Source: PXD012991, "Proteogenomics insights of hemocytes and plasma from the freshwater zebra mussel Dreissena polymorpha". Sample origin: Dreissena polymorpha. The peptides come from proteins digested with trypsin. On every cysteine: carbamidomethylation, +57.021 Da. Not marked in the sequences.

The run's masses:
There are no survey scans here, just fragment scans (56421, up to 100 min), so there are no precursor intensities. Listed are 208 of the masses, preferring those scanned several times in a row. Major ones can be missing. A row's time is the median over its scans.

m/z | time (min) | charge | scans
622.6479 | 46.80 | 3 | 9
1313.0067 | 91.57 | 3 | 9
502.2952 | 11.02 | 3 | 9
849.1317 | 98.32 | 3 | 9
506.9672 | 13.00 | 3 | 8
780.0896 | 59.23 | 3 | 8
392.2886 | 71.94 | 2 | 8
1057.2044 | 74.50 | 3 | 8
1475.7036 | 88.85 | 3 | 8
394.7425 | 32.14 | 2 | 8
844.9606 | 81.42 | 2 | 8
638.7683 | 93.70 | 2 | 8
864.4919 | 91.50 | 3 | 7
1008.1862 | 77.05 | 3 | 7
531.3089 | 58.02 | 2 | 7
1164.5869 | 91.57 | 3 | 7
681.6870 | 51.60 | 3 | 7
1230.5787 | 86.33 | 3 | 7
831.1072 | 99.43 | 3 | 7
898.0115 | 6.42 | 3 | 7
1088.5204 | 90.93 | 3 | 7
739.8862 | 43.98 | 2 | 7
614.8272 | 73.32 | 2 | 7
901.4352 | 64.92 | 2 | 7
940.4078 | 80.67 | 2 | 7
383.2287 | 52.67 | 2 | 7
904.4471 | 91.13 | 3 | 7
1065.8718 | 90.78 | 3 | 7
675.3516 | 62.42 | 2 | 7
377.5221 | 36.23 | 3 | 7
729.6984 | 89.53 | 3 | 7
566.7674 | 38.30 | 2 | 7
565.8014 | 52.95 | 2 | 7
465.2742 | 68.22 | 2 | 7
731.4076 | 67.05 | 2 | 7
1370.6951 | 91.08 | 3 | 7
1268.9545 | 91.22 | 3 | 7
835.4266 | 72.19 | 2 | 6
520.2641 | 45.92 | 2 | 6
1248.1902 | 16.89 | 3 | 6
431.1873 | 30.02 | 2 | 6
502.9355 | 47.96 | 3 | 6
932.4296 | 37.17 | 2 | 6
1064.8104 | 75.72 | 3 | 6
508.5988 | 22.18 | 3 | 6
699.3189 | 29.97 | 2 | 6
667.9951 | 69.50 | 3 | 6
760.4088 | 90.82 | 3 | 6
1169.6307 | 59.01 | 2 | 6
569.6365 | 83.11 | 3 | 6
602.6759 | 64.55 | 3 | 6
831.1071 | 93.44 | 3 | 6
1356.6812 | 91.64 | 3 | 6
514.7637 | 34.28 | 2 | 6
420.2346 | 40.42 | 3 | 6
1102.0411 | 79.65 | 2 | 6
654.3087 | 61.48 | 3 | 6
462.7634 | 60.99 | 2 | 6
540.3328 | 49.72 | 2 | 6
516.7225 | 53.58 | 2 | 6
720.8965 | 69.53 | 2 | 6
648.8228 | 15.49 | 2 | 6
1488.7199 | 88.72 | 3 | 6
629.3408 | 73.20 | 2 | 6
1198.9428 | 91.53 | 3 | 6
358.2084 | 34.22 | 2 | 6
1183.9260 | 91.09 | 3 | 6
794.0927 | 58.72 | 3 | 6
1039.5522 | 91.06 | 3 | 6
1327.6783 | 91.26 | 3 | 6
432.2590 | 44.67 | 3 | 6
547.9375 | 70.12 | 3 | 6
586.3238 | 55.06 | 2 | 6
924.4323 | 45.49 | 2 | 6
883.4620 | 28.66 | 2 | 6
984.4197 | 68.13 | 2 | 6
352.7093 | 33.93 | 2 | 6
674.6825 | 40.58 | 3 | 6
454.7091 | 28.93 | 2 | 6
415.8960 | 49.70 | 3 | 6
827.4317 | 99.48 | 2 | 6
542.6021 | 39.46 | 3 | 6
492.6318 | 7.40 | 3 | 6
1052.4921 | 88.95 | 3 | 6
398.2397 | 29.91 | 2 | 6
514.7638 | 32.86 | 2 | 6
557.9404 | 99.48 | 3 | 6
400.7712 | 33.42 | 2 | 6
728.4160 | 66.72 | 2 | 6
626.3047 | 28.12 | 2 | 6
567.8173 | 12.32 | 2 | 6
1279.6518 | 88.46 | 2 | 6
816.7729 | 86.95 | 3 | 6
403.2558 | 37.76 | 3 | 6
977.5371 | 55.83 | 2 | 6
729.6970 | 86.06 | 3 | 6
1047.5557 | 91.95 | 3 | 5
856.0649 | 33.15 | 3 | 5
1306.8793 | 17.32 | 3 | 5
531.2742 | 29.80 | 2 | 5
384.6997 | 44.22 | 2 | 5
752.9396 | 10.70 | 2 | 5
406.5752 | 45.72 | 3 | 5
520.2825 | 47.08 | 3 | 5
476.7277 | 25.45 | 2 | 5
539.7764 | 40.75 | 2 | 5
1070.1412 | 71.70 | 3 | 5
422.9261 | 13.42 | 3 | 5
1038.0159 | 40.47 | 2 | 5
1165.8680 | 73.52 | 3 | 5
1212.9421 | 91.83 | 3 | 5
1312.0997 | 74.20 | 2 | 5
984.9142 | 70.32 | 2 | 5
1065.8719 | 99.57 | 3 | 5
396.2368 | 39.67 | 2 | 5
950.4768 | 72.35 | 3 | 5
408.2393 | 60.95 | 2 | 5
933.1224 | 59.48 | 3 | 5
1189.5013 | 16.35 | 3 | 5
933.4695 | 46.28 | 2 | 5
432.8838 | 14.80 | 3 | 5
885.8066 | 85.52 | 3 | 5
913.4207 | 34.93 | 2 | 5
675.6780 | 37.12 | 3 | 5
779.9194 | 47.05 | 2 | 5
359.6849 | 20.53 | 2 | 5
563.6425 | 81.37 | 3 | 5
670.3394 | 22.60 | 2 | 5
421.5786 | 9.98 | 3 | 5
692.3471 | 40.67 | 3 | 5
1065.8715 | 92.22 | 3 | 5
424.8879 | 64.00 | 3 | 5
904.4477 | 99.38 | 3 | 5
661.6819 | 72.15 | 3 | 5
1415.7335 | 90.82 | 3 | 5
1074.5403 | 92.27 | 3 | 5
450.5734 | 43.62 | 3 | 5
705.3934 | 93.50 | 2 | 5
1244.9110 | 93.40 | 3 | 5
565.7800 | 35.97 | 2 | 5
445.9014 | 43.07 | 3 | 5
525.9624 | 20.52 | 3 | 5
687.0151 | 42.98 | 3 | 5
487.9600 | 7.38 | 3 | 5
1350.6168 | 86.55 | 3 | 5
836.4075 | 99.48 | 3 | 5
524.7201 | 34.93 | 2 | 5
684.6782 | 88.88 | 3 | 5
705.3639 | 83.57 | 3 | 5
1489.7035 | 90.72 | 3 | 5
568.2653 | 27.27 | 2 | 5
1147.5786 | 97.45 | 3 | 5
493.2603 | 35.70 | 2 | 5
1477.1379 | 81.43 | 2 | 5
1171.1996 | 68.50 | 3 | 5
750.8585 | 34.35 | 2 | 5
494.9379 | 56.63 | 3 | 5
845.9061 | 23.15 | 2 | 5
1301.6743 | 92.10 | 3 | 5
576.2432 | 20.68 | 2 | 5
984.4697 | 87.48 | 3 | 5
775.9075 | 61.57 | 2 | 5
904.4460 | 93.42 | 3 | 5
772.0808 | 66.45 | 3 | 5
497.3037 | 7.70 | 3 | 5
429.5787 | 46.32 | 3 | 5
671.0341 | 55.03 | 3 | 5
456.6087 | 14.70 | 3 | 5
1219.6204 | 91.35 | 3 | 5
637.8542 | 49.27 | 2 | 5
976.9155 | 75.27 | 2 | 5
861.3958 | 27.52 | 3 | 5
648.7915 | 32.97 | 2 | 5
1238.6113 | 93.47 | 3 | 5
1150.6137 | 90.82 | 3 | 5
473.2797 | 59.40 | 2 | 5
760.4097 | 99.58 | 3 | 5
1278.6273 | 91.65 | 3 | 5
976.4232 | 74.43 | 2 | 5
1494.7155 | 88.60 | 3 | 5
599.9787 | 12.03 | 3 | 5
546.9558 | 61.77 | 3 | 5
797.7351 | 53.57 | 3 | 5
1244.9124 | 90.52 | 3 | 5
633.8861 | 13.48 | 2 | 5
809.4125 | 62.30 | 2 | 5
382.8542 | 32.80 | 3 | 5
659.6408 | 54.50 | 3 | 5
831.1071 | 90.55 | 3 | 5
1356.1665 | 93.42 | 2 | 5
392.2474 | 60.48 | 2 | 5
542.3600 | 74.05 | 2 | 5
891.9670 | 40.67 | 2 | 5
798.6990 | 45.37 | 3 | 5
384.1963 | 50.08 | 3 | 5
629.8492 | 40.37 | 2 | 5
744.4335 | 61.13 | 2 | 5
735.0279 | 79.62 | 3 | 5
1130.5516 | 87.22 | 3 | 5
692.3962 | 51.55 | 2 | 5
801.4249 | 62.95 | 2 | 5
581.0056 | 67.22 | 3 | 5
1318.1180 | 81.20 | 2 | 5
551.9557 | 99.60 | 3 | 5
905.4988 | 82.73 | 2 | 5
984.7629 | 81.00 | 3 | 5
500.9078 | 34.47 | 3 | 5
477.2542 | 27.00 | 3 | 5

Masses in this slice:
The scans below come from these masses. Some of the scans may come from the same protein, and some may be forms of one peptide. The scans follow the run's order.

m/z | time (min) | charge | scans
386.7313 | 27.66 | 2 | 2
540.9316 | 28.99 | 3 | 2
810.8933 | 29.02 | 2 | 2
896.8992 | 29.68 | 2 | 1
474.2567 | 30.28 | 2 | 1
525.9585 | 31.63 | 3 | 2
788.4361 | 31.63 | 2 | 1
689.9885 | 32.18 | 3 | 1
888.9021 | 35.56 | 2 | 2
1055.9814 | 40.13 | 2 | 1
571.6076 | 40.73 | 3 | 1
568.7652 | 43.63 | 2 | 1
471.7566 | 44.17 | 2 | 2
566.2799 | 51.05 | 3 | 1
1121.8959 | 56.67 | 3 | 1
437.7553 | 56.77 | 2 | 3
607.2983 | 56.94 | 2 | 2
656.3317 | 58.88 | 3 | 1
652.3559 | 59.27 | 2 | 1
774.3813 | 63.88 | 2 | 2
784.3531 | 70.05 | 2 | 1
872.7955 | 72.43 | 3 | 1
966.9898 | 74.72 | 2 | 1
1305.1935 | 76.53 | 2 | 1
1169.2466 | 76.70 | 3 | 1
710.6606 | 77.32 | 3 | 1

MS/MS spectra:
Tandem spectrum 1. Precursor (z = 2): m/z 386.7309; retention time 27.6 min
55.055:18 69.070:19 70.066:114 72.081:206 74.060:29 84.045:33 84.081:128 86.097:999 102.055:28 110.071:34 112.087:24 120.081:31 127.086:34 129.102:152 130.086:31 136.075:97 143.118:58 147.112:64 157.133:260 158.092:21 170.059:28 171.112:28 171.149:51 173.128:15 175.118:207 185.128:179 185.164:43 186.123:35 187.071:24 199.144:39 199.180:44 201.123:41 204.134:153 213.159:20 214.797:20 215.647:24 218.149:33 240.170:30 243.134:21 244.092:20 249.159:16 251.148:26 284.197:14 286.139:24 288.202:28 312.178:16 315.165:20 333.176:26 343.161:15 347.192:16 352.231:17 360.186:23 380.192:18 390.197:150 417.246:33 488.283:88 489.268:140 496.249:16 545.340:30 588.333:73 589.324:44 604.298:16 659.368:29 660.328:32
Best hit: LAVVGEGK (secure)
Source protein: Actin-interacting protein 1 (DPMN_067176, A0A9D4BL51)
Peak assignments: V immonium at 72.081, E-H2O immonium at 84.045, K-NH3 immonium at 84.081, L/I immonium at 86.097, E immonium at 102.055, y1-H2O at 129.102, y1-NH3 at 130.086, internal AV-CO at 143.118, y1 at 147.112, a2 at 157.133, internal AV at 171.112, internal VV-CO at 171.149, b2 at 185.128, y2-H2O at 186.123, internal GE at 187.071, internal VV at 199.144, y2 at 204.134, internal GEG at 244.092, b3 at 284.197, internal VGE at 286.139, y3-H2O at 315.165, y3 at 333.176, internal VGEG at 343.161, y4 at 390.197, y5 at 489.268, y6 at 588.333, y7 at 659.368

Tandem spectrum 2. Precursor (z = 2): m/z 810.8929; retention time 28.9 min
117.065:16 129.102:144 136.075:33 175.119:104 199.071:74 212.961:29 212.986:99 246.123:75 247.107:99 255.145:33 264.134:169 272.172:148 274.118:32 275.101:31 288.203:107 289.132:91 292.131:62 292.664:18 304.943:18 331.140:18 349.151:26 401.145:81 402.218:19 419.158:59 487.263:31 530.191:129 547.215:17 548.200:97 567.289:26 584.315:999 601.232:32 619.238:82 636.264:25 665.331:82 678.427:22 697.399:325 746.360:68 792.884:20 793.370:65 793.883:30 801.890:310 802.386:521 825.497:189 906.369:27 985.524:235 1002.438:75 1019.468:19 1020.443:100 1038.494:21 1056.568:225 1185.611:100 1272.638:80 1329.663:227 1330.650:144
Best hit: QYGSEACKLPSQPR (secure)
Source protein: Actin-interacting protein 1 (DPMN_067176, A0A9D4BL51)
Peak assignments: Y immonium at 136.075, y1 at 175.119, y2-NH3 at 255.145, a2 at 264.134, y2 at 272.172, b2-H2O at 274.118, b2-NH3 at 275.101, internal CK at 289.132, b2 at 292.131, b3-H2O at 331.140, b3 at 349.151, internal CKL at 402.218, b4-NH3 at 419.158, y4 at 487.263, b5-H2O at 547.215, b5-NH3 at 548.200, y5-NH3 at 567.289, y5 at 584.315, b6-NH3 at 619.238, b6 at 636.264, y12^2 at 665.331, y6 at 697.399, prec-H2O^2 at 801.890, prec-NH3^2 at 802.386, y7 at 825.497, b8-H2O at 906.369, y8 at 985.524, b9-H2O at 1019.468, b9-NH3 at 1020.443, y9 at 1056.568, y10 at 1185.611, y11 at 1272.638, y12 at 1329.663

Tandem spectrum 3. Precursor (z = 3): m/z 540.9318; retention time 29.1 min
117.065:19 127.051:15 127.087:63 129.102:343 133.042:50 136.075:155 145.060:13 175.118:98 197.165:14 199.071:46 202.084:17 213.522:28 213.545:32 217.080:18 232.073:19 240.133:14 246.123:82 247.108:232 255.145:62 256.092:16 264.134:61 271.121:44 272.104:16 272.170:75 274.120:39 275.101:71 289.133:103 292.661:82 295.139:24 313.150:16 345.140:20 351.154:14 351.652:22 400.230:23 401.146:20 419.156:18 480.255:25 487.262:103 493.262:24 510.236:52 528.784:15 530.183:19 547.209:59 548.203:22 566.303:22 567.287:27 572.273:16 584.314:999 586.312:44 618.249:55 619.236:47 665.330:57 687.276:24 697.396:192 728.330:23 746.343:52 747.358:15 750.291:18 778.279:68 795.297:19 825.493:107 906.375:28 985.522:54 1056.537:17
The same neutral mass as scan 2, at another charge and at about the same time. Recurring here: that scan's y1, y2, y4, y5, y6, y7, y8 and y12^2.
Best hit: QYGSEACKLPSQPR (secure)
Source protein: Actin-interacting protein 1 (DPMN_067176, A0A9D4BL51)
Peak assignments: internal GS-CO at 117.065, internal GS-H2O at 127.051, C(cam) immonium at 133.042, Y immonium at 136.075, internal GS at 145.060, y1 at 175.118, internal SE-H2O at 199.071, internal SE at 217.080, internal AC at 232.073, y2-NH3 at 255.145, a2 at 264.134, y2 at 272.170, b2-H2O at 274.120, b2-NH3 at 275.101, internal CK at 289.133, y5^2 at 292.661, internal PSQ-H2O at 295.139, internal PSQ at 313.150, internal GSEA at 345.140, y3 at 400.230, b4-NH3 at 419.156, y4 at 487.262, y8^2 at 493.262, b9-H2O^2 at 510.236, y9^2 at 528.784, b5-H2O at 547.209, b5-NH3 at 548.203, y5-H2O at 566.303, y5-NH3 at 567.287, y5 at 584.314, b6-H2O at 618.249, b6-NH3 at 619.236, y12^2 at 665.330, y6 at 697.396, b7-H2O at 778.279, y7 at 825.493, b8-H2O at 906.375, y8 at 985.522

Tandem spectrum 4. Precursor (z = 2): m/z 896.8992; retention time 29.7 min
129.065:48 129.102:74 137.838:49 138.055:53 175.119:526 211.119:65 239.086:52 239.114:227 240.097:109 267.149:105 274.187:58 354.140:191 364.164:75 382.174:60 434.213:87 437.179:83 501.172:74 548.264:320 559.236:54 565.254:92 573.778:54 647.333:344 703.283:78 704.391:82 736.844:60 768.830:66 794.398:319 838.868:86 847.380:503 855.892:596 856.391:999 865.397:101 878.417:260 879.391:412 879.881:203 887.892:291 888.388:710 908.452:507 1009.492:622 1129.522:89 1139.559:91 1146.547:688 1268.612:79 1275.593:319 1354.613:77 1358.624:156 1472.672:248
Best hit: QQNM[Oxidation]EHTNFVNCVR (secure)
Source protein: Actin-interacting protein 1 (DPMN_067176, A0A9D4BL51)
Peak assignments: y1 at 175.119, b2-H2O at 239.114, b2-NH3 at 240.097, y2 at 274.187, b3-NH3 at 354.140, y3 at 434.213, b4-NH3 at 501.172, y4 at 548.264, y9^2 at 573.778, y5 at 647.333, y12-CH4SO^2 at 736.844, y12^2 at 768.830, y6 at 794.398, prec-H2O^2 at 887.892, prec-NH3^2 at 888.388, y7 at 908.452, y8 at 1009.492, y9-NH3 at 1129.522, y9 at 1146.547, y10 at 1275.593, y11-CH4SO at 1358.624, y12-CH4SO at 1472.672

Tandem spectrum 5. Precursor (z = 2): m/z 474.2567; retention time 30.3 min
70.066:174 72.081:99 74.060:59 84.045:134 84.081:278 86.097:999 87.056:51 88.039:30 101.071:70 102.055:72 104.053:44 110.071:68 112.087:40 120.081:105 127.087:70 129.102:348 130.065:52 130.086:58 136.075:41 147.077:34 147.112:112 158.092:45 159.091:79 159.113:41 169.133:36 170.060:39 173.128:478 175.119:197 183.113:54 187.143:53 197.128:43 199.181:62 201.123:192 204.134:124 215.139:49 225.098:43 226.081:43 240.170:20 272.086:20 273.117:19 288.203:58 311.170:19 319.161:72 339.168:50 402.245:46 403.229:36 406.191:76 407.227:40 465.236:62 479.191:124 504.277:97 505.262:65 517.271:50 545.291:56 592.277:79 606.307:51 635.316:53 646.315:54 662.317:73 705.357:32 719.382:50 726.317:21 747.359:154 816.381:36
Best hit: EVLTVSGDK (secure)
Source protein: Actin-interacting protein 1 (DPMN_067176, A0A9D4BL51)
Peak assignments: V immonium at 72.081, T immonium at 74.060, E-H2O immonium at 84.045, K-NH3 immonium at 84.081, L/I immonium at 86.097, D immonium at 88.039, a1 at 102.055, y1-H2O at 129.102, y1-NH3 at 130.086, y1 at 147.112, a2 at 201.123, y3 at 319.161, y4 at 406.191, y5 at 505.262, y6 at 606.307, y7 at 719.382

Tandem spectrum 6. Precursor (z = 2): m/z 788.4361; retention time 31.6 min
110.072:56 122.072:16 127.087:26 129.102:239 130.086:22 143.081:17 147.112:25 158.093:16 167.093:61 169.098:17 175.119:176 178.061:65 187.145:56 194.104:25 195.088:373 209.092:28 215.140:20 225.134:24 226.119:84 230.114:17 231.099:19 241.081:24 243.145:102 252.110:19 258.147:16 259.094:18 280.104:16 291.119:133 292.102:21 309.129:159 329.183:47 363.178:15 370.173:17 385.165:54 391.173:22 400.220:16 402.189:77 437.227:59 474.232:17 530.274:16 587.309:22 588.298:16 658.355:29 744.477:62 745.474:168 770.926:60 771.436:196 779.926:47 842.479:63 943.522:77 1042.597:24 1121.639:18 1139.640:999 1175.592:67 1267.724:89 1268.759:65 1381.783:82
Best hit: GHNKPVTALALSPDR (secure)
Source protein: Actin-interacting protein 1 (DPMN_067176, A0A9D4BL51)
Peak assignments: H immonium at 110.072, y1-NH3 at 158.093, a2 at 167.093, y1 at 175.119, b2 at 195.088, internal NK at 243.145, internal HN at 252.110, b3-H2O at 291.119, b3-NH3 at 292.102, b3 at 309.129, y3-NH3 at 370.173, b4 at 437.227, y4 at 474.232, y5 at 587.309, y6 at 658.355, y7 at 771.436, prec-NH3^2 at 779.926, y8 at 842.479, y9 at 943.522, y10 at 1042.597, y11-H2O at 1121.639, y11 at 1139.640, y12 at 1267.724, y13 at 1381.783

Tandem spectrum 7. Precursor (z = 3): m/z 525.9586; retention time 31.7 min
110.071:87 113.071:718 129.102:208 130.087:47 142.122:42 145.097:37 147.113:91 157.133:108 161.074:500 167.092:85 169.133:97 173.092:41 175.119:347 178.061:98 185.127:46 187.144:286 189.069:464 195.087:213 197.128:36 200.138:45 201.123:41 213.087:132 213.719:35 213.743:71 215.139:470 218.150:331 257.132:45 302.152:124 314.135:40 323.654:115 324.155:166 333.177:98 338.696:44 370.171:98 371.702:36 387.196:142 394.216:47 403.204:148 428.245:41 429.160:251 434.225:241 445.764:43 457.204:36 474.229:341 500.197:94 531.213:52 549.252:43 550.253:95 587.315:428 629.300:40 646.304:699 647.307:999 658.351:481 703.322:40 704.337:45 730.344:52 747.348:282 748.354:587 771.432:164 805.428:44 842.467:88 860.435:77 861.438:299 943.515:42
The same neutral mass as scan 6, at another charge and at about the same time. Shared peaks include that scan's b2, y1, y4, y5, y6, y7, y8 and y9.
Best hit: GHNKPVTALALSPDR (secure)
Source protein: Actin-interacting protein 1 (DPMN_067176, A0A9D4BL51)
Peak assignments: H immonium at 110.071, a2 at 167.092, y1 at 175.119, b2 at 195.087, y3-NH3 at 370.171, y3 at 387.196, b8-H2O^2 at 394.216, y4-NH3 at 457.204, y4 at 474.229, y5 at 587.315, y6 at 658.351, y7 at 771.432, b8 at 805.428, y8 at 842.467, y9 at 943.515
Likely also present: GMITPDTDAK, charge 2, m/z 524.75; its peaks: y1 at 147.113, b2 at 189.069, y2 at 218.150, b3 at 302.152, y3 at 333.177, y4 at 434.225, y5 at 549.252, y6 at 646.304, y7 at 747.348, y8 at 860.435

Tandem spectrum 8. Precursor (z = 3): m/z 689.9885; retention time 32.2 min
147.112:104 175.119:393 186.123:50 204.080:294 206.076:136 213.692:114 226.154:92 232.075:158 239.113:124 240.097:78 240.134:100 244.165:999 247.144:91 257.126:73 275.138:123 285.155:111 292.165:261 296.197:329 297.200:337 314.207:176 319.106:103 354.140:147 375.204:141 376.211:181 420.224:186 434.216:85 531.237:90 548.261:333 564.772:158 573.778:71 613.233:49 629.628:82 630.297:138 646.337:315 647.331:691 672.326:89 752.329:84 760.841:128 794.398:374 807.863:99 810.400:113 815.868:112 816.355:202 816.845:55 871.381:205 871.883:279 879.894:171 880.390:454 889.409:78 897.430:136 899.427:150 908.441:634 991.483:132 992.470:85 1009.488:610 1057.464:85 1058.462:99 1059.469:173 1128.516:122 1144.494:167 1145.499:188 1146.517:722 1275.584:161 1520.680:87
Compared with scan 4, this peptide measures about 275.16 Da heavier. The peaks in common include scan 4's y3, y4, y5, y6, y7, y8, y9^2 and y10.
Best hit: YKQQNMEHTNFVNCVR (secure)
Source protein: Actin-interacting protein 1 (DPMN_067176, A0A9D4BL51)
Peak assignments: y1 at 175.119, internal HT at 239.113, internal FV at 247.144, internal QQ at 257.126, b2-NH3 at 275.138, b2 at 292.165, b3 at 420.224, y3 at 434.216, y4-NH3 at 531.237, y4 at 548.261, y9-H2O^2 at 564.772, y9^2 at 573.778, y5-NH3 at 630.297, y5 at 647.331, y6 at 794.398, y13-H2O^2 at 815.868, y13-NH3^2 at 816.355, y14-H2O^2 at 879.894, y14-NH3^2 at 880.390, y7 at 908.441, y8-H2O at 991.483, y8-NH3 at 992.470, y8 at 1009.488, b8 at 1059.469, y10 at 1275.584

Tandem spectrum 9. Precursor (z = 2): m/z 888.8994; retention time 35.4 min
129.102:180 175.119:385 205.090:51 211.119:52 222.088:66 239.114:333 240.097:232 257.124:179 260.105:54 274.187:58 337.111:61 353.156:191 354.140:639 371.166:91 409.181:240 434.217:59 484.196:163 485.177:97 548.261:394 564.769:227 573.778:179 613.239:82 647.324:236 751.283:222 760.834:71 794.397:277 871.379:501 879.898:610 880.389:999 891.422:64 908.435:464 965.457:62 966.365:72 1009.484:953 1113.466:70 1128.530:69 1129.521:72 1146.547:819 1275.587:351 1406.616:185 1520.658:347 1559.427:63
Relative to scan 4, the neutral mass is about 16.00 Da lighter. The peaks in common include scan 4's y4, y5, y6, y7, y8, y9, y9^2 and y10. Moved by the same mass, divided by the ion's charge: scan 4's y12^2 to 760.834.
Best hit: QQNMEHTNFVNCVR (secure)
Source protein: Actin-interacting protein 1 (DPMN_067176, A0A9D4BL51)
Peak assignments: y1 at 175.119, b2-H2O at 239.114, b2-NH3 at 240.097, b2 at 257.124, internal CV at 260.105, y2 at 274.187, b3-H2O at 353.156, b3-NH3 at 354.140, b3 at 371.166, y3 at 434.217, b4-H2O at 484.196, b4-NH3 at 485.177, y4 at 548.261, y9-H2O^2 at 564.769, y9^2 at 573.778, b5-H2O at 613.239, y5 at 647.324, b6-NH3 at 751.283, y12^2 at 760.834, y6 at 794.397, prec-H2O^2 at 879.898, prec-NH3^2 at 880.389, y7-NH3 at 891.422, y7 at 908.435, b8-NH3 at 966.365, y8 at 1009.484, y9-H2O at 1128.530, y9-NH3 at 1129.521, y9 at 1146.547, y10 at 1275.587, y11 at 1406.616, y12 at 1520.658

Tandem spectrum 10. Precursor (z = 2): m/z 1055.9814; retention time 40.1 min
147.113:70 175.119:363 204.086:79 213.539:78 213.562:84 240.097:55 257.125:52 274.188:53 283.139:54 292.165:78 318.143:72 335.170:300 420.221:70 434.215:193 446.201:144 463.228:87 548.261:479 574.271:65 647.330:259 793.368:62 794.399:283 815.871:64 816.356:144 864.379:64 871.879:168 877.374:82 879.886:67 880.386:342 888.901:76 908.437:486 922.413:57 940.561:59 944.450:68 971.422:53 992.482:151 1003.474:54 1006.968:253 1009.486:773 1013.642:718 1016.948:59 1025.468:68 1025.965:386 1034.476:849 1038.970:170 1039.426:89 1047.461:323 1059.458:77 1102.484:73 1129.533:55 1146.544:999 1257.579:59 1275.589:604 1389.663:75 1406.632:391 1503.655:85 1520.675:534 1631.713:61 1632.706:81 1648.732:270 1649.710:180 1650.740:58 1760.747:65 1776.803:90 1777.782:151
Relative to scan 8, the neutral mass is about 43.00 Da heavier. The peaks in common include scan 8's y1, y3, y4, y5, y6, y7, y8 and y10. Moved by the same mass: scan 8's b2 to 335.170, b3 to 463.228, b8 to 1102.484.
Best hit: YK[Carbamyl]QQNMEHTNFVNCVR (favoured) / [Carbamyl]-YKQQNMEHTNFVNCVR (outside chance)
These differ only in where the modification sits.
Source protein: Actin-interacting protein 1 (DPMN_067176, A0A9D4BL51)
Peak assignments (first sequence): y1 at 175.119, internal QQ at 257.125, y2 at 274.188, b2-NH3 at 318.143, b2 at 335.170, y3 at 434.215, b3-NH3 at 446.201, b3 at 463.228, y4 at 548.261, y5 at 647.330, y6 at 794.399, y13-H2O^2 at 815.871, y13-NH3^2 at 816.356, y14-H2O^2 at 879.886, y14-NH3^2 at 880.386, y14^2 at 888.901, y7 at 908.437, y8 at 1009.486, prec-NH3^2 at 1047.461, b8 at 1102.484, y9-NH3 at 1129.533, y9 at 1146.544, y10-H2O at 1257.579, y10 at 1275.589, y11 at 1406.632, y12-NH3 at 1503.655, y12 at 1520.675, y13-NH3 at 1631.713, y13-NH3 13C at 1632.706, y13 at 1648.732, y14 at 1776.803

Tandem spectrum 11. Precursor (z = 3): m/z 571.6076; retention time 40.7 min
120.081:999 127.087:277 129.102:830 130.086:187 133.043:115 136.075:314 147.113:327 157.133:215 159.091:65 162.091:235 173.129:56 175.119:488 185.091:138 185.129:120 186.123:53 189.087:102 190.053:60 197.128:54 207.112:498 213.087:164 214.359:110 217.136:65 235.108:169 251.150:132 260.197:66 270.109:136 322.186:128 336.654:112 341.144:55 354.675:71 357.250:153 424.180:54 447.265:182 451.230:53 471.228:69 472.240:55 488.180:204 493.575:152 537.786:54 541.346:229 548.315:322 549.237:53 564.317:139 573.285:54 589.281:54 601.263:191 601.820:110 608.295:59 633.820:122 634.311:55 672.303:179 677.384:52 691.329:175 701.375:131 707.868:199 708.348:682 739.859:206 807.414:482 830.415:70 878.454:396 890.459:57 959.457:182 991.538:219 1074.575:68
Best hit: FSPDGAM[Oxidation]LAVCTGSKR (secure)
Source protein: Actin-interacting protein 1 (DPMN_067176, A0A9D4BL51)
Peak assignments: F immonium at 120.081, C(cam) immonium at 133.043, internal LA-CO at 157.133, y1 at 175.119, internal SP at 185.091, internal LA at 185.129, a2 at 207.112, internal PD at 213.087, b2 at 235.108, internal PDG at 270.109, internal PDGA at 341.144, y6^2 at 354.675, y4 at 447.265, internal PDGAM[Oxidation] at 488.180, y14^3 at 493.575, y5 at 548.315, internal PDGAM[Oxidation]L at 601.263, y12-CH4SO^2 at 601.820, y12^2 at 633.820, y13^2 at 691.329, y6 at 708.348, y14^2 at 739.859, y7 at 807.414, y8 at 878.454, y9 at 991.538, y10-CH4SO at 1074.575

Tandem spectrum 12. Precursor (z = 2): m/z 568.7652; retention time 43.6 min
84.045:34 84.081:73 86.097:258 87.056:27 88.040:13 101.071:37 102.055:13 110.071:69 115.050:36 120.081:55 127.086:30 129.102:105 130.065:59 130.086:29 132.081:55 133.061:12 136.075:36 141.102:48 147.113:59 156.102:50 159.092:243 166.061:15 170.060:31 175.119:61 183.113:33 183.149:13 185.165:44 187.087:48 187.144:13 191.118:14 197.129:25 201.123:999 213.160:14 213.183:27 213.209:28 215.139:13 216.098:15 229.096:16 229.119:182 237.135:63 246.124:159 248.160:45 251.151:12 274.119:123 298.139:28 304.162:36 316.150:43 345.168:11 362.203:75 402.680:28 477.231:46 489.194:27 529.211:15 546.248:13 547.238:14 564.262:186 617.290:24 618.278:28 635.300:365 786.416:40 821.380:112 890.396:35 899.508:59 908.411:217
Best hit: DISWASDNTK (secure)
Source protein: Actin-interacting protein 1 (DPMN_067176, A0A9D4BL51)
Peak assignments: K-NH3 immonium at 84.081, L/I immonium at 86.097, N immonium at 87.056, a1 at 88.040, y1-H2O at 129.102, y1-NH3 at 130.086, y1 at 147.113, W immonium at 159.092, a2 at 201.123, internal NT at 216.098, b2 at 229.119, y2 at 248.160, y5-NH3^2 at 274.119, b3-H2O at 298.139, b3 at 316.150, y3 at 362.203, y7-NH3^2 at 402.680, y4 at 477.231, y5-H2O at 546.248, y5-NH3 at 547.238, y5 at 564.262, y6-H2O at 617.290, y6-NH3 at 618.278, y6 at 635.300, y7 at 821.380, y8-H2O at 890.396, y8 at 908.411

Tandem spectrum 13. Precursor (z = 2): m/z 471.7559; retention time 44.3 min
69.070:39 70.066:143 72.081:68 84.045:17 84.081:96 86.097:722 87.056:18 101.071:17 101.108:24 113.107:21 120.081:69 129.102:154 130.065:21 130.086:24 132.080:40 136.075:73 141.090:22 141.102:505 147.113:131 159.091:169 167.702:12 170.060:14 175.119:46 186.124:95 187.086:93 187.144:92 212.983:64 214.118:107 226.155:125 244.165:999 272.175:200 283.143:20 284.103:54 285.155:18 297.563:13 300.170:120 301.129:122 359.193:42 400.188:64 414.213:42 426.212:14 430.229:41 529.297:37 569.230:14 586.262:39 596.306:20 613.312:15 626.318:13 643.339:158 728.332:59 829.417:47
Best hit: IWNVADPK (secure)
Source protein: Actin-interacting protein 1 (DPMN_067176, A0A9D4BL51)
Peak assignments: P immonium at 70.066, V immonium at 72.081, K-NH3 immonium at 84.081, L/I immonium at 86.097, N immonium at 87.056, K immonium at 101.108, y1-H2O at 129.102, y1-NH3 at 130.086, y1 at 147.113, W immonium at 159.091, internal NV-CO at 186.124, internal NV at 214.118, y2-H2O at 226.155, y2 at 244.165, a2 at 272.175, internal NVA at 285.155, b2 at 300.170, internal WN at 301.129, y3 at 359.193, b3 at 414.213, y4 at 430.229, y5 at 529.297, y6-NH3 at 626.318, y6 at 643.339, y7 at 829.417

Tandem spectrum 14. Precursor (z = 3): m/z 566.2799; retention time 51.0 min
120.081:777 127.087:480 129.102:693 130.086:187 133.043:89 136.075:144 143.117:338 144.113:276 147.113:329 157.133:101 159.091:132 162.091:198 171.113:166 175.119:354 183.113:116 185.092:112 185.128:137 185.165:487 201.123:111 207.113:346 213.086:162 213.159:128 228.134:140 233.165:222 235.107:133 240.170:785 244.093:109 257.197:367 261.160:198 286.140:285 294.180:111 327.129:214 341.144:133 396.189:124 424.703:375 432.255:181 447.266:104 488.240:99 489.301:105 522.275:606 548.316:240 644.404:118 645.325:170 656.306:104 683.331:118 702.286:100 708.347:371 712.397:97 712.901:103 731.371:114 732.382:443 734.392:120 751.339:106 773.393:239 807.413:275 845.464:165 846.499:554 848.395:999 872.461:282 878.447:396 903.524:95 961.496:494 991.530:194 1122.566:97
Against scan 11, this peptide measures about 15.98 Da lighter. Recurring here: scan 11's b2, y1, y4, y5, y6, y7, y8 and y9. Moved by the same mass, divided by the ion's charge: scan 11's y13^2 to 683.331, y14^3 to 488.240.
Best hit: FSPDGAMLAVCTGSKR (probable)
Source protein: Actin-interacting protein 1 (DPMN_067176, A0A9D4BL51)
Peak assignments: F immonium at 120.081, C(cam) immonium at 133.043, y1 at 175.119, a2 at 207.113, b2 at 235.107, internal DGA at 244.093, internal PDGA at 341.144, y4 at 447.266, y14^3 at 488.240, y5 at 548.316, y13^2 at 683.331, y6 at 708.347, y7 at 807.413, y8 at 878.447, y9 at 991.530, y10 at 1122.566

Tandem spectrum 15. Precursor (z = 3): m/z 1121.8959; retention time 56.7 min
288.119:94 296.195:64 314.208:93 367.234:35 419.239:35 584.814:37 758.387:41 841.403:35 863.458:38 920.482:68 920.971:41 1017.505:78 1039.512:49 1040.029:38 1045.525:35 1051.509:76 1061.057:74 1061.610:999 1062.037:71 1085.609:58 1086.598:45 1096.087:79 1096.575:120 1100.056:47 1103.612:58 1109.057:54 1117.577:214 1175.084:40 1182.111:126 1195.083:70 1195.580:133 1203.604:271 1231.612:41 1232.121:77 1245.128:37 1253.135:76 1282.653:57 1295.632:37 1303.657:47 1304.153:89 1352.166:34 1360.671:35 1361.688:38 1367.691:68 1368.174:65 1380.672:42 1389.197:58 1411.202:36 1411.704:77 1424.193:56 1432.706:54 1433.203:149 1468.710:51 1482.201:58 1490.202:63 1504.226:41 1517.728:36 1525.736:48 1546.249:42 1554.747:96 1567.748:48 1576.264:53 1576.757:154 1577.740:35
Best hit: VITADSGNTVGDLSGHNGTVNSVSYK[Carbamyl]ATRPFR (probable)
Source protein: Actin-interacting protein 1 (DPMN_067176, A0A9D4BL51)
Peak assignments: internal TAD at 288.119, b3-H2O at 296.195, b3 at 314.208, b4-H2O at 367.234, y3 at 419.239, y9^2 at 584.814, b9-H2O at 841.403, y15^2 at 863.458, y16^2 at 920.482, y18^2 at 1017.505, y20-NH3^2 at 1109.057, y20^2 at 1117.577, y21^2 at 1175.084, y22-NH3^2 at 1195.083, y22-NH3^2 13C at 1195.580, y22^2 at 1203.604, y23^2 at 1253.135, y24^2 at 1303.657, y24^2 13C at 1304.153, y25-NH3^2 at 1352.166, y25^2 at 1360.671, y26-NH3^2 at 1380.672, y26^2 at 1389.197, y27-NH3^2 at 1424.193, y27^2 at 1432.706, y27^2 13C at 1433.203, y28^2 at 1490.202, y29^2 at 1525.736, y30-NH3^2 at 1567.748, y30^2 at 1576.264, y30^2 13C at 1576.757

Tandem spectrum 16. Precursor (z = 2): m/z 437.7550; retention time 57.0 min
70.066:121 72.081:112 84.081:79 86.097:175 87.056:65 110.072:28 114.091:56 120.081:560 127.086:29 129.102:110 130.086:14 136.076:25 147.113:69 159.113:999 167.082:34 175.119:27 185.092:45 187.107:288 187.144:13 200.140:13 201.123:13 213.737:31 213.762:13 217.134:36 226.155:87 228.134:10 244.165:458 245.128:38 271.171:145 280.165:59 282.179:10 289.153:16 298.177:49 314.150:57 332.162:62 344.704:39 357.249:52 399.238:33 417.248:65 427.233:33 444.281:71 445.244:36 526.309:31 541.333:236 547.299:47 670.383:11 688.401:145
Best hit: SVFPSLPK (secure)
Source protein: Actin-interacting protein 1 (DPMN_067176, A0A9D4BL51)
Peak assignments: P immonium at 70.066, V immonium at 72.081, K-NH3 immonium at 84.081, L/I immonium at 86.097, F immonium at 120.081, y1-H2O at 129.102, y1-NH3 at 130.086, y1 at 147.113, a2 at 159.113, internal PS-H2O at 167.082, internal PS at 185.092, b2 at 187.107, internal SL at 201.123, internal FP-CO at 217.134, y2-H2O at 226.155, y2 at 244.165, internal FP at 245.128, y5^2 at 271.171, internal PSL-H2O at 280.165, internal PSL at 298.177, internal FPS-H2O at 314.150, internal FPS at 332.162, y6^2 at 344.704, y3 at 357.249, y4 at 444.281, internal FPSL at 445.244, y5 at 541.333, y6 at 688.401

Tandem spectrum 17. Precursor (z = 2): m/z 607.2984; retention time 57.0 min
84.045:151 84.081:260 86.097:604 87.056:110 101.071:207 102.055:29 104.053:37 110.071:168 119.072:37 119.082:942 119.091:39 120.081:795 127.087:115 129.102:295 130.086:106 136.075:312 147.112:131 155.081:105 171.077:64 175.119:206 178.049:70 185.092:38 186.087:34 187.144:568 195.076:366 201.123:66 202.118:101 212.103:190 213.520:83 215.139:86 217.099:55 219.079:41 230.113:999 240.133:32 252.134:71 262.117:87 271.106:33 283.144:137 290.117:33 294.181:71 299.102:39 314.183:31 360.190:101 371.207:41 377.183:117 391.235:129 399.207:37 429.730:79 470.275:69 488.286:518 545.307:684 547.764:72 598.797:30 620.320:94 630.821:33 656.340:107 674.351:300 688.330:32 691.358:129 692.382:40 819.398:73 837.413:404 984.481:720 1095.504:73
Best hit: TQFYEGPPFK (secure)
Source protein: Actin-interacting protein 1 (DPMN_067176, A0A9D4BL51)
Peak assignments: E-H2O immonium at 84.045, K-NH3 immonium at 84.081, Q immonium at 101.071, E immonium at 102.055, F immonium at 120.081, internal GP-CO at 127.087, y1-H2O at 129.102, y1-NH3 at 130.086, Y immonium at 136.075, y1 at 147.112, internal GP at 155.081, a2 at 202.118, b2-H2O at 212.103, b2 at 230.113, internal GPP at 252.134, y2 at 294.181, b3 at 377.183, y3 at 391.235, y4-H2O at 470.275, y4 at 488.286, y5 at 545.307, y9-H2O^2 at 547.764, y6-H2O at 656.340, y6 at 674.351, y7-H2O at 819.398, y7 at 837.413, y8 at 984.481, y9-NH3 at 1095.504

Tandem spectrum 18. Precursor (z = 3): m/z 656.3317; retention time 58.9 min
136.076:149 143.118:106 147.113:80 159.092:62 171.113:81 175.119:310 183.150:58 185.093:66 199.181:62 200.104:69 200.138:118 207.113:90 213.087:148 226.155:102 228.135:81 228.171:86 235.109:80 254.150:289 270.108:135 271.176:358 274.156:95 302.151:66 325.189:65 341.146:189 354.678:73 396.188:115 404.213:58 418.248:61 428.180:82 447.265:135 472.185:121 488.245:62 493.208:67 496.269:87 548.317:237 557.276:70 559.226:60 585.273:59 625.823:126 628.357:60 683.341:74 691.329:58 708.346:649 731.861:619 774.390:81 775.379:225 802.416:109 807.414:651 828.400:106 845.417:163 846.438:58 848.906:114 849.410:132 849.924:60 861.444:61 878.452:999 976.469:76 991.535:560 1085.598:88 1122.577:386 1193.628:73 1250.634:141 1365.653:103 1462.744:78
Against scan 14, this peptide measures about 270.16 Da heavier. The peaks in common include scan 14's y4, y5, y6, y7, y8, y9, y10 and y13^2.
Best hit: VK[Carbamyl]FSPDGAMLAVCTGSKR (favoured) / [Carbamyl]-VKFSPDGAMLAVCTGSKR (outside chance)
These differ only in where the modification sits.
Source protein: Actin-interacting protein 1 (DPMN_067176, A0A9D4BL51)
Peak assignments (first sequence): internal AV-CO at 143.118, internal AV at 171.113, y1 at 175.119, internal SP at 185.093, internal FS-CO at 207.113, internal PD at 213.087, internal FS at 235.109, b2-NH3 at 254.150, internal PDG at 270.108, b2 at 271.176, internal PDGA at 341.146, y6^2 at 354.678, y7^2 at 404.213, b3 at 418.248, y4 at 447.265, internal PDGAM at 472.185, b4-NH3 at 488.245, y9^2 at 496.269, y5 at 548.317, internal PDGAML at 585.273, y12^2 at 625.823, y13^2 at 683.341, y6-NH3 at 691.329, y6 at 708.346, y14^2 at 731.861, b7 at 774.390, y15^2 at 775.379, y7 at 807.414, b8-NH3 at 828.400, b8 at 845.417, y16^2 at 848.906, y16^2 13C at 849.410, y8 at 878.452, b9 at 976.469, y9 at 991.535, y10 at 1122.577, y11 at 1193.628, y12 at 1250.634, y13 at 1365.653

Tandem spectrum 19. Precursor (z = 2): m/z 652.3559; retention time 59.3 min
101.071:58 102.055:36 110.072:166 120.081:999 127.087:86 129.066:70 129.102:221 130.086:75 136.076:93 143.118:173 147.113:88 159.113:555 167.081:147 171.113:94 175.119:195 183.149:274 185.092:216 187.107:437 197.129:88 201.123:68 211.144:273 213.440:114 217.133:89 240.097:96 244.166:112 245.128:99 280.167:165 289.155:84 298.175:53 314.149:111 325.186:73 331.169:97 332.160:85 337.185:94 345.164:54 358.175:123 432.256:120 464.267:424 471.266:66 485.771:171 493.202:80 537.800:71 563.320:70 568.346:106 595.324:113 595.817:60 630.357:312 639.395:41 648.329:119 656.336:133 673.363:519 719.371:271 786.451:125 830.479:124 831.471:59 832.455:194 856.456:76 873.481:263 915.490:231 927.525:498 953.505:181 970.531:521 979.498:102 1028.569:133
Compared with scan 16, the neutral mass is about 429.20 Da heavier. Recurring here: scan 16's b2. Moved by the same mass, divided by the ion's charge: scan 16's y2 to 673.363 (y5 here), y3 to 786.451 (y6 here), y4 to 873.481 (y7 here), y5 to 970.531 (y8 here), y5^2 to 485.771 (y8^2 here).
Best hit: SVFPSLPK[Carbamyl]TER (probable)
Source protein: Actin-interacting protein 1 (DPMN_067176, A0A9D4BL51)
Peak assignments: E immonium at 102.055, F immonium at 120.081, a2 at 159.113, y1 at 175.119, b2 at 187.107, internal PSL-H2O at 280.167, internal PSL at 298.175, internal FPS-H2O at 314.149, internal FPS at 332.160, y5^2 at 337.185, y8^2 at 485.771, y5-NH3 at 656.336, y5 at 673.363, y6 at 786.451, y7-NH3 at 856.456, y7 at 873.481, y8-NH3 at 953.505, y8 at 970.531

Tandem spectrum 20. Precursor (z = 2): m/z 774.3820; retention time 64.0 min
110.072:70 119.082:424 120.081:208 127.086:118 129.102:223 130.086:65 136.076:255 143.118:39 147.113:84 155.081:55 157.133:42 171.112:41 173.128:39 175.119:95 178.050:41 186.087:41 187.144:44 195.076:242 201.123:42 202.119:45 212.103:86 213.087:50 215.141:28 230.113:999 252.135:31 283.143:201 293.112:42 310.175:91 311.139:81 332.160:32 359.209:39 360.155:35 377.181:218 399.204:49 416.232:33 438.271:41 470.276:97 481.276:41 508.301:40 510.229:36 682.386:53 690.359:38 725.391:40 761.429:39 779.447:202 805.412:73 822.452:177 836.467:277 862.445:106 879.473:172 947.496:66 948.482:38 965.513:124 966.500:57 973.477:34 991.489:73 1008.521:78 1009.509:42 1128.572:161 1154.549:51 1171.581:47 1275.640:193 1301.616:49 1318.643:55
Best hit: TQFYEGPPFK[Carbamyl]YK (uncertain)
Source protein: Actin-interacting protein 1 (DPMN_067176, A0A9D4BL51), if the peptide is right
Peak assignments: F immonium at 120.081, internal GP-CO at 127.086, y1-H2O at 129.102, y1-NH3 at 130.086, Y immonium at 136.076, y1 at 147.113, internal GP at 155.081, a2 at 202.119, b2-H2O at 212.103, b2-NH3 at 213.087, b2 at 230.113, internal GPP at 252.135, internal FY-CO at 283.143, internal YE at 293.112, y2 at 310.175, internal FY at 311.139, b3-NH3 at 360.155, b3 at 377.181, internal GPPF at 399.204, internal PFK[Carbamyl] at 416.232, y3 at 481.276, y5 at 725.391, y6 at 822.452, y7-NH3 at 862.445, y7 at 879.473, y8-NH3 at 991.489, y8 at 1008.521, y9-NH3 at 1154.549, y9 at 1171.581, y10-NH3 at 1301.616, y10 at 1318.643

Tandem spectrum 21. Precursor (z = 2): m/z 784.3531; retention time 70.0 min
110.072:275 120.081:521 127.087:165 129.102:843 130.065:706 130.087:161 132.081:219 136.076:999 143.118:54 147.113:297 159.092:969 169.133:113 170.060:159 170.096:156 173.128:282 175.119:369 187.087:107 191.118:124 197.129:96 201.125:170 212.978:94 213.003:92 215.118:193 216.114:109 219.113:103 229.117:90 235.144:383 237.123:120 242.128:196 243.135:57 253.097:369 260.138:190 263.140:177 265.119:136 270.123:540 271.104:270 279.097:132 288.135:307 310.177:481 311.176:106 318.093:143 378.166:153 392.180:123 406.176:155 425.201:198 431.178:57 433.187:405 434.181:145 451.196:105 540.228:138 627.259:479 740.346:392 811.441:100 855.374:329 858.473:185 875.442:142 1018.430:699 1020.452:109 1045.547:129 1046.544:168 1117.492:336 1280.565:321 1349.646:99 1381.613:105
Best hit: WTYVYDISDDYK (secure)
Source protein: Actin-interacting protein 1 (DPMN_067176, A0A9D4BL51)
Peak assignments: y1-H2O at 129.102, y1-NH3 at 130.087, Y immonium at 136.076, y1 at 147.113, W immonium at 159.092, internal IS-CO at 173.128, internal IS at 201.125, internal DI at 229.117, internal YV-CO at 235.144, internal TY-CO at 237.123, a2 at 260.138, internal YV at 263.140, internal TY at 265.119, b2-H2O at 270.123, internal YD at 279.097, b2 at 288.135, y2 at 310.177, internal SDD at 318.093, internal VYD at 378.166, internal YDI at 392.180, y3 at 425.201, internal DISD at 431.178, b3-H2O at 433.187, b3 at 451.196, y4 at 540.228, y5 at 627.259, y6 at 740.346, y7 at 855.374, y8 at 1018.430, y9 at 1117.492, y10 at 1280.565, y11 at 1381.613

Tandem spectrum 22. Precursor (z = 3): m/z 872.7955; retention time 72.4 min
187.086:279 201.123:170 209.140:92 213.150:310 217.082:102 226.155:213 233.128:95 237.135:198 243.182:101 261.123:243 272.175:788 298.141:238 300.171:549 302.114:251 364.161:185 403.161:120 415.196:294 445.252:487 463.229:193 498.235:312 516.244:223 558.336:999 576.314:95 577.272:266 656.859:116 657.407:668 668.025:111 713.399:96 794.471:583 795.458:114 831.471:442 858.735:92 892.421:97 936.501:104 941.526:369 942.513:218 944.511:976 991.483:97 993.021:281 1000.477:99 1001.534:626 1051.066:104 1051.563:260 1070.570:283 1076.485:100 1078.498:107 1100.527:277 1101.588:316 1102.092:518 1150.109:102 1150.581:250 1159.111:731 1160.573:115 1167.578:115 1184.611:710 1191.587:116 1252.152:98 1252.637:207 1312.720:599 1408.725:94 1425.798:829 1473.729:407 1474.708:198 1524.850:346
Best hit: IWDTVNPEHVLKNEFHVLGGGVR (secure)
Source protein: Actin-interacting protein 1 (DPMN_067176, A0A9D4BL51)
Peak assignments: internal TV at 201.123, internal HV-CO at 209.140, internal DT at 217.082, internal HV at 237.135, a2 at 272.175, b2 at 300.171, internal WD at 302.114, internal PEH at 364.161, internal WDT at 403.161, b3 at 415.196, y5 at 445.252, internal PEHV at 463.229, b4-H2O at 498.235, b4 at 516.244, y6 at 558.336, internal PEHVL at 576.314, y12^2 at 656.859, y7 at 657.407, y13^2 at 713.399, y8 at 794.471, y15^2 at 831.471, y9 at 941.526, y17^2 at 944.511, y18-NH3^2 at 993.021, y18^2 at 1001.534, y19^2 at 1051.066, y10 at 1070.570, y20^2 at 1101.588, y20^2 13C at 1102.092, y21-H2O^2 at 1150.109, y21-NH3^2 at 1150.581, y21^2 at 1159.111, y11-NH3 at 1167.578, y11 at 1184.611, b10 at 1191.587, y22^2 at 1252.152, y12 at 1312.720, y13 at 1425.798, y14 at 1524.850

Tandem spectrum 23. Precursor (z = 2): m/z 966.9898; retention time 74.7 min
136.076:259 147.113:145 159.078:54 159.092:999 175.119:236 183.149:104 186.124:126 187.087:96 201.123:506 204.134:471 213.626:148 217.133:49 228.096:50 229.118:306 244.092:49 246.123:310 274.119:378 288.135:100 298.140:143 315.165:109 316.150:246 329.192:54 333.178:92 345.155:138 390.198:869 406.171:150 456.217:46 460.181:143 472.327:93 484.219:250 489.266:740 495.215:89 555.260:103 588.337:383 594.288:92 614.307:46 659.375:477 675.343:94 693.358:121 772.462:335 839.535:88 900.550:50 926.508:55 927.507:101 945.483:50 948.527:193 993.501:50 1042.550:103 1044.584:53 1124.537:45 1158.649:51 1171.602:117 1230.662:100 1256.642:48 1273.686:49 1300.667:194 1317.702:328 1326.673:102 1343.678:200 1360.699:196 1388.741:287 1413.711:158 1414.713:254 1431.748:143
Against scan 12, the neutral mass is about 796.45 Da heavier. Shared peaks include that scan's b2, b3 and y1. Shifted by that mass: scan 12's y3 to 1158.649 (y11 here), y4 to 1273.686 (y12 here), y5 to 1360.699 (y13 here), y6 to 1431.748 (y14 here).
Best hit: DISWASDNTK[Carbamyl]LAVVGEGK (probable)
Source protein: Actin-interacting protein 1 (DPMN_067176, A0A9D4BL51)
Peak assignments: y1 at 147.113, internal AS at 159.078, W immonium at 159.092, y2-H2O at 186.124, a2 at 201.123, y2 at 204.134, b2 at 229.118, internal GEG at 244.092, internal SW-CO at 246.123, internal SW at 274.119, b3-H2O at 298.140, y3-H2O at 315.165, b3 at 316.150, y3 at 333.178, internal SWA at 345.155, y4 at 390.198, internal WASD at 460.181, b4-H2O at 484.219, y5 at 489.266, b5-H2O at 555.260, y6 at 588.337, y7 at 659.375, y8 at 772.462, y11 at 1158.649, y12-NH3 at 1256.642, y12 at 1273.686, y13-NH3 at 1343.678, y13 at 1360.699, y14-NH3 at 1414.713, y14 at 1431.748

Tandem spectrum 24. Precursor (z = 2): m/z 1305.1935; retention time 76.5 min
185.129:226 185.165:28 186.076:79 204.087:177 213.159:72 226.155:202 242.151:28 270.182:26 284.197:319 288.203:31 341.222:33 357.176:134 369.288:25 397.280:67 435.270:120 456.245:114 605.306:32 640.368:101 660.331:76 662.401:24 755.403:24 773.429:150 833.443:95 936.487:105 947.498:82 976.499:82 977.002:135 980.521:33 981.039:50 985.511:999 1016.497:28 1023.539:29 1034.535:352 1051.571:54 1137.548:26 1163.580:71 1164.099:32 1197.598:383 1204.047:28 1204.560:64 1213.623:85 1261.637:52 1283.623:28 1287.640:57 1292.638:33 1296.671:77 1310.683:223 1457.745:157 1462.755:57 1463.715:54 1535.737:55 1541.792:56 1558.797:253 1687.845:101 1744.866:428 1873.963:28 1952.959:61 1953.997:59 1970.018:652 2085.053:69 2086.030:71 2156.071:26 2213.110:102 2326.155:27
Best hit: AIVLGADPKGETFLYSNGNNIFIR (secure)
Source protein: Actin-interacting protein 1 (DPMN_067176, A0A9D4BL51)
Peak assignments: b2 at 185.129, internal IV-CO at 185.165, internal IV at 213.159, internal PK at 226.155, internal LGA at 242.151, internal VLG at 270.182, b3 at 284.197, y2 at 288.203, internal LGAD at 357.176, a4 at 369.288, b4 at 397.280, y3 at 435.270, b7 at 640.368, internal PKGETF at 660.331, y5 at 662.401, y8 at 947.498, y17-H2O^2 at 976.499, y17-NH3^2 at 977.002, y17^2 at 985.511, y9 at 1034.535, b11 at 1051.571, y21^2 at 1163.580, y10 at 1197.598, prec-NH3^2 at 1296.671, y11 at 1310.683, y12 at 1457.745, y13-NH3 at 1541.792, y13 at 1558.797, y14 at 1687.845, y15 at 1744.866, y17-NH3 at 1952.959, y17 at 1970.018, y18 at 2085.053, y19 at 2156.071, y20 at 2213.110, y21 at 2326.155

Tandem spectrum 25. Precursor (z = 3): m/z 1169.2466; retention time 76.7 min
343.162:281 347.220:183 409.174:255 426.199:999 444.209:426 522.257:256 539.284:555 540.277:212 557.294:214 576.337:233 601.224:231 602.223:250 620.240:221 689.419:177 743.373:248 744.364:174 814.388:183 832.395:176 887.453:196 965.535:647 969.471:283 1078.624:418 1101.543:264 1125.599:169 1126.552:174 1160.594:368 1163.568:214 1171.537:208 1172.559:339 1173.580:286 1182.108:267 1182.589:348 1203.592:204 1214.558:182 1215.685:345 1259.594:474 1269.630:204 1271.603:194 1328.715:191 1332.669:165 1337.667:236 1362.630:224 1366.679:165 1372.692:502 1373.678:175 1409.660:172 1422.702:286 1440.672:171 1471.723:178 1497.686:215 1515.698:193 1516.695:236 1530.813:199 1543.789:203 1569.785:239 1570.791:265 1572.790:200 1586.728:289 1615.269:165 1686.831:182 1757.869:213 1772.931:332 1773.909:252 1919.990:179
Best hit: FGPTCVGIHSDGSTVAFGGQSDLHIFELSGTALK (probable)
Source protein: Actin-interacting protein 1 (DPMN_067176, A0A9D4BL51)
Peak assignments: internal QSDL at 444.209, y6 at 576.337, y7 at 689.419, b8-H2O at 814.388, b8 at 832.395, y9 at 965.535, b9 at 969.471, y10 at 1078.624, prec-NH3^3 at 1163.568, b11 at 1171.537, b24^2 at 1214.558, y11 at 1215.685, y26^2 at 1337.667, y28^2 at 1422.702, b15-H2O at 1497.686, b15 at 1515.698, b15 13C at 1516.695, y14 at 1530.813, b16 at 1586.728, b32-NH3^2 at 1615.269, y17 at 1772.931, y18 at 1919.990

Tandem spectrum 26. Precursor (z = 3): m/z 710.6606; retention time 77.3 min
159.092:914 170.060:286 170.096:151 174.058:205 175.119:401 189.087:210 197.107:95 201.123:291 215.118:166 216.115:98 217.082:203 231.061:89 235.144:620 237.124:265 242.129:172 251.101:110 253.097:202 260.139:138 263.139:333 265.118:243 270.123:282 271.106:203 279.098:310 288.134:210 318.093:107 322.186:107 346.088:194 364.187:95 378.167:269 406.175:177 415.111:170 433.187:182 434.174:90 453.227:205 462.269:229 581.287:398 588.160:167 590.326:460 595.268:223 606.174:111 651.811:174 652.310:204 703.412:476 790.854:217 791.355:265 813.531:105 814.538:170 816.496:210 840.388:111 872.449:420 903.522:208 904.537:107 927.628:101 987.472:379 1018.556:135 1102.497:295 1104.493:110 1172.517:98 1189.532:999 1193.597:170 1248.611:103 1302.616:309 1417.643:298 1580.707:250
Against scan 21, the neutral mass is about 562.27 Da heavier. Shared peaks include that scan's b2. Shifted by that mass: scan 21's y2 to 872.449 (y6 here), y3 to 987.472 (y7 here), y4 to 1102.497 (y8 here), y5 to 1189.532 (y9 here), y6 to 1302.616 (y10 here).
Best hit: WTYVYDISDDYKQMFR (secure)
Source protein: Actin-interacting protein 1 (DPMN_067176, A0A9D4BL51)
Peak assignments: W immonium at 159.092, y1 at 175.119, internal IS at 201.123, internal DD at 231.061, internal YV-CO at 235.144, internal TY-CO at 237.124, internal YD-CO at 251.101, a2 at 260.139, internal YV at 263.139, internal TY at 265.118, b2-H2O at 270.123, internal YD at 279.098, b2 at 288.134, internal SDD at 318.093, y2 at 322.186, internal TYV at 364.187, internal VYD at 378.167, b3-H2O at 433.187, y3 at 453.227, y4 at 581.287, y9^2 at 595.268, y10^2 at 651.811, y10^2 13C at 652.310, y12^2 at 790.854, y12^2 13C at 791.355, y13^2 at 840.388, y6 at 872.449, y7 at 987.472, y8 at 1102.497, y9 at 1189.532, y10 at 1302.616, y11 at 1417.643, y12 at 1580.707

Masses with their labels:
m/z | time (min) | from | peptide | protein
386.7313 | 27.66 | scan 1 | LAVVGEGK | Actin-interacting protein 1 (A0A9D4BL51)
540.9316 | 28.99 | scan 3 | QYGSEACKLPSQPR | Actin-interacting protein 1 (A0A9D4BL51)
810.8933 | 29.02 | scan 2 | QYGSEACKLPSQPR | Actin-interacting protein 1 (A0A9D4BL51)
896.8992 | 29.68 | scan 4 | QQNM[Oxidation]EHTNFVNCVR | Actin-interacting protein 1 (A0A9D4BL51)
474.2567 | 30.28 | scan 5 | EVLTVSGDK | Actin-interacting protein 1 (A0A9D4BL51)
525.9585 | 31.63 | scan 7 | GHNKPVTALALSPDR | Actin-interacting protein 1 (A0A9D4BL51)
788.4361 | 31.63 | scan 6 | GHNKPVTALALSPDR | Actin-interacting protein 1 (A0A9D4BL51)
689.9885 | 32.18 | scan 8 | YKQQNMEHTNFVNCVR | Actin-interacting protein 1 (A0A9D4BL51)
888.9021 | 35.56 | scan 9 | QQNMEHTNFVNCVR | Actin-interacting protein 1 (A0A9D4BL51)
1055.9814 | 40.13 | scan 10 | YK[Carbamyl]QQNMEHTNFVNCVR (site uncertain) | Actin-interacting protein 1 (A0A9D4BL51)
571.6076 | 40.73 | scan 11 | FSPDGAM[Oxidation]LAVCTGSKR | Actin-interacting protein 1 (A0A9D4BL51)
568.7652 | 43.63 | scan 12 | DISWASDNTK | Actin-interacting protein 1 (A0A9D4BL51)
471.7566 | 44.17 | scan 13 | IWNVADPK | Actin-interacting protein 1 (A0A9D4BL51)
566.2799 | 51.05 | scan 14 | FSPDGAMLAVCTGSKR | Actin-interacting protein 1 (A0A9D4BL51)
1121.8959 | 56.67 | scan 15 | VITADSGNTVGDLSGHNGTVNSVSYK[Carbamyl]ATRPFR | Actin-interacting protein 1 (A0A9D4BL51)
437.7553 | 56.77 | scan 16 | SVFPSLPK | Actin-interacting protein 1 (A0A9D4BL51)
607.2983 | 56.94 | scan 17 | TQFYEGPPFK | Actin-interacting protein 1 (A0A9D4BL51)
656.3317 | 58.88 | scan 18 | VK[Carbamyl]FSPDGAMLAVCTGSKR (site uncertain) | Actin-interacting protein 1 (A0A9D4BL51)
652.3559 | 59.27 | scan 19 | SVFPSLPK[Carbamyl]TER | Actin-interacting protein 1 (A0A9D4BL51)
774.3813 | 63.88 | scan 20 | TQFYEGPPFK[Carbamyl]YK (only a guess) | Actin-interacting protein 1 (A0A9D4BL51), if the peptide is right
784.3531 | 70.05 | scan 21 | WTYVYDISDDYK | Actin-interacting protein 1 (A0A9D4BL51)
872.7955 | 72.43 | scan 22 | IWDTVNPEHVLKNEFHVLGGGVR | Actin-interacting protein 1 (A0A9D4BL51)
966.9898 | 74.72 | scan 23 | DISWASDNTK[Carbamyl]LAVVGEGK | Actin-interacting protein 1 (A0A9D4BL51)
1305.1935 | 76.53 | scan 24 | AIVLGADPKGETFLYSNGNNIFIR | Actin-interacting protein 1 (A0A9D4BL51)
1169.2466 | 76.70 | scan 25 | FGPTCVGIHSDGSTVAFGGQSDLHIFELSGTALK | Actin-interacting protein 1 (A0A9D4BL51)
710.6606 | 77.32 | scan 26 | WTYVYDISDDYKQMFR | Actin-interacting protein 1 (A0A9D4BL51)

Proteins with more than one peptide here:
- Scans 1, 2, 3, 4, 5, 6, 7, 8, 9, 10, 11, 12, 13, 14, 15, 16, 17, 18, 19, 21, 22, 23, 24, 25 and 26: 20 peptides of Actin-interacting protein 1 (DPMN_067176, A0A9D4BL51). These scans cover residues 8-18, 21-44, 85-125, 131-162, 172-197, 248-256, 260-267, 321-335, 398-411, 445-478 and 492-525 of its 607 residues. Scan 20 may belong here too.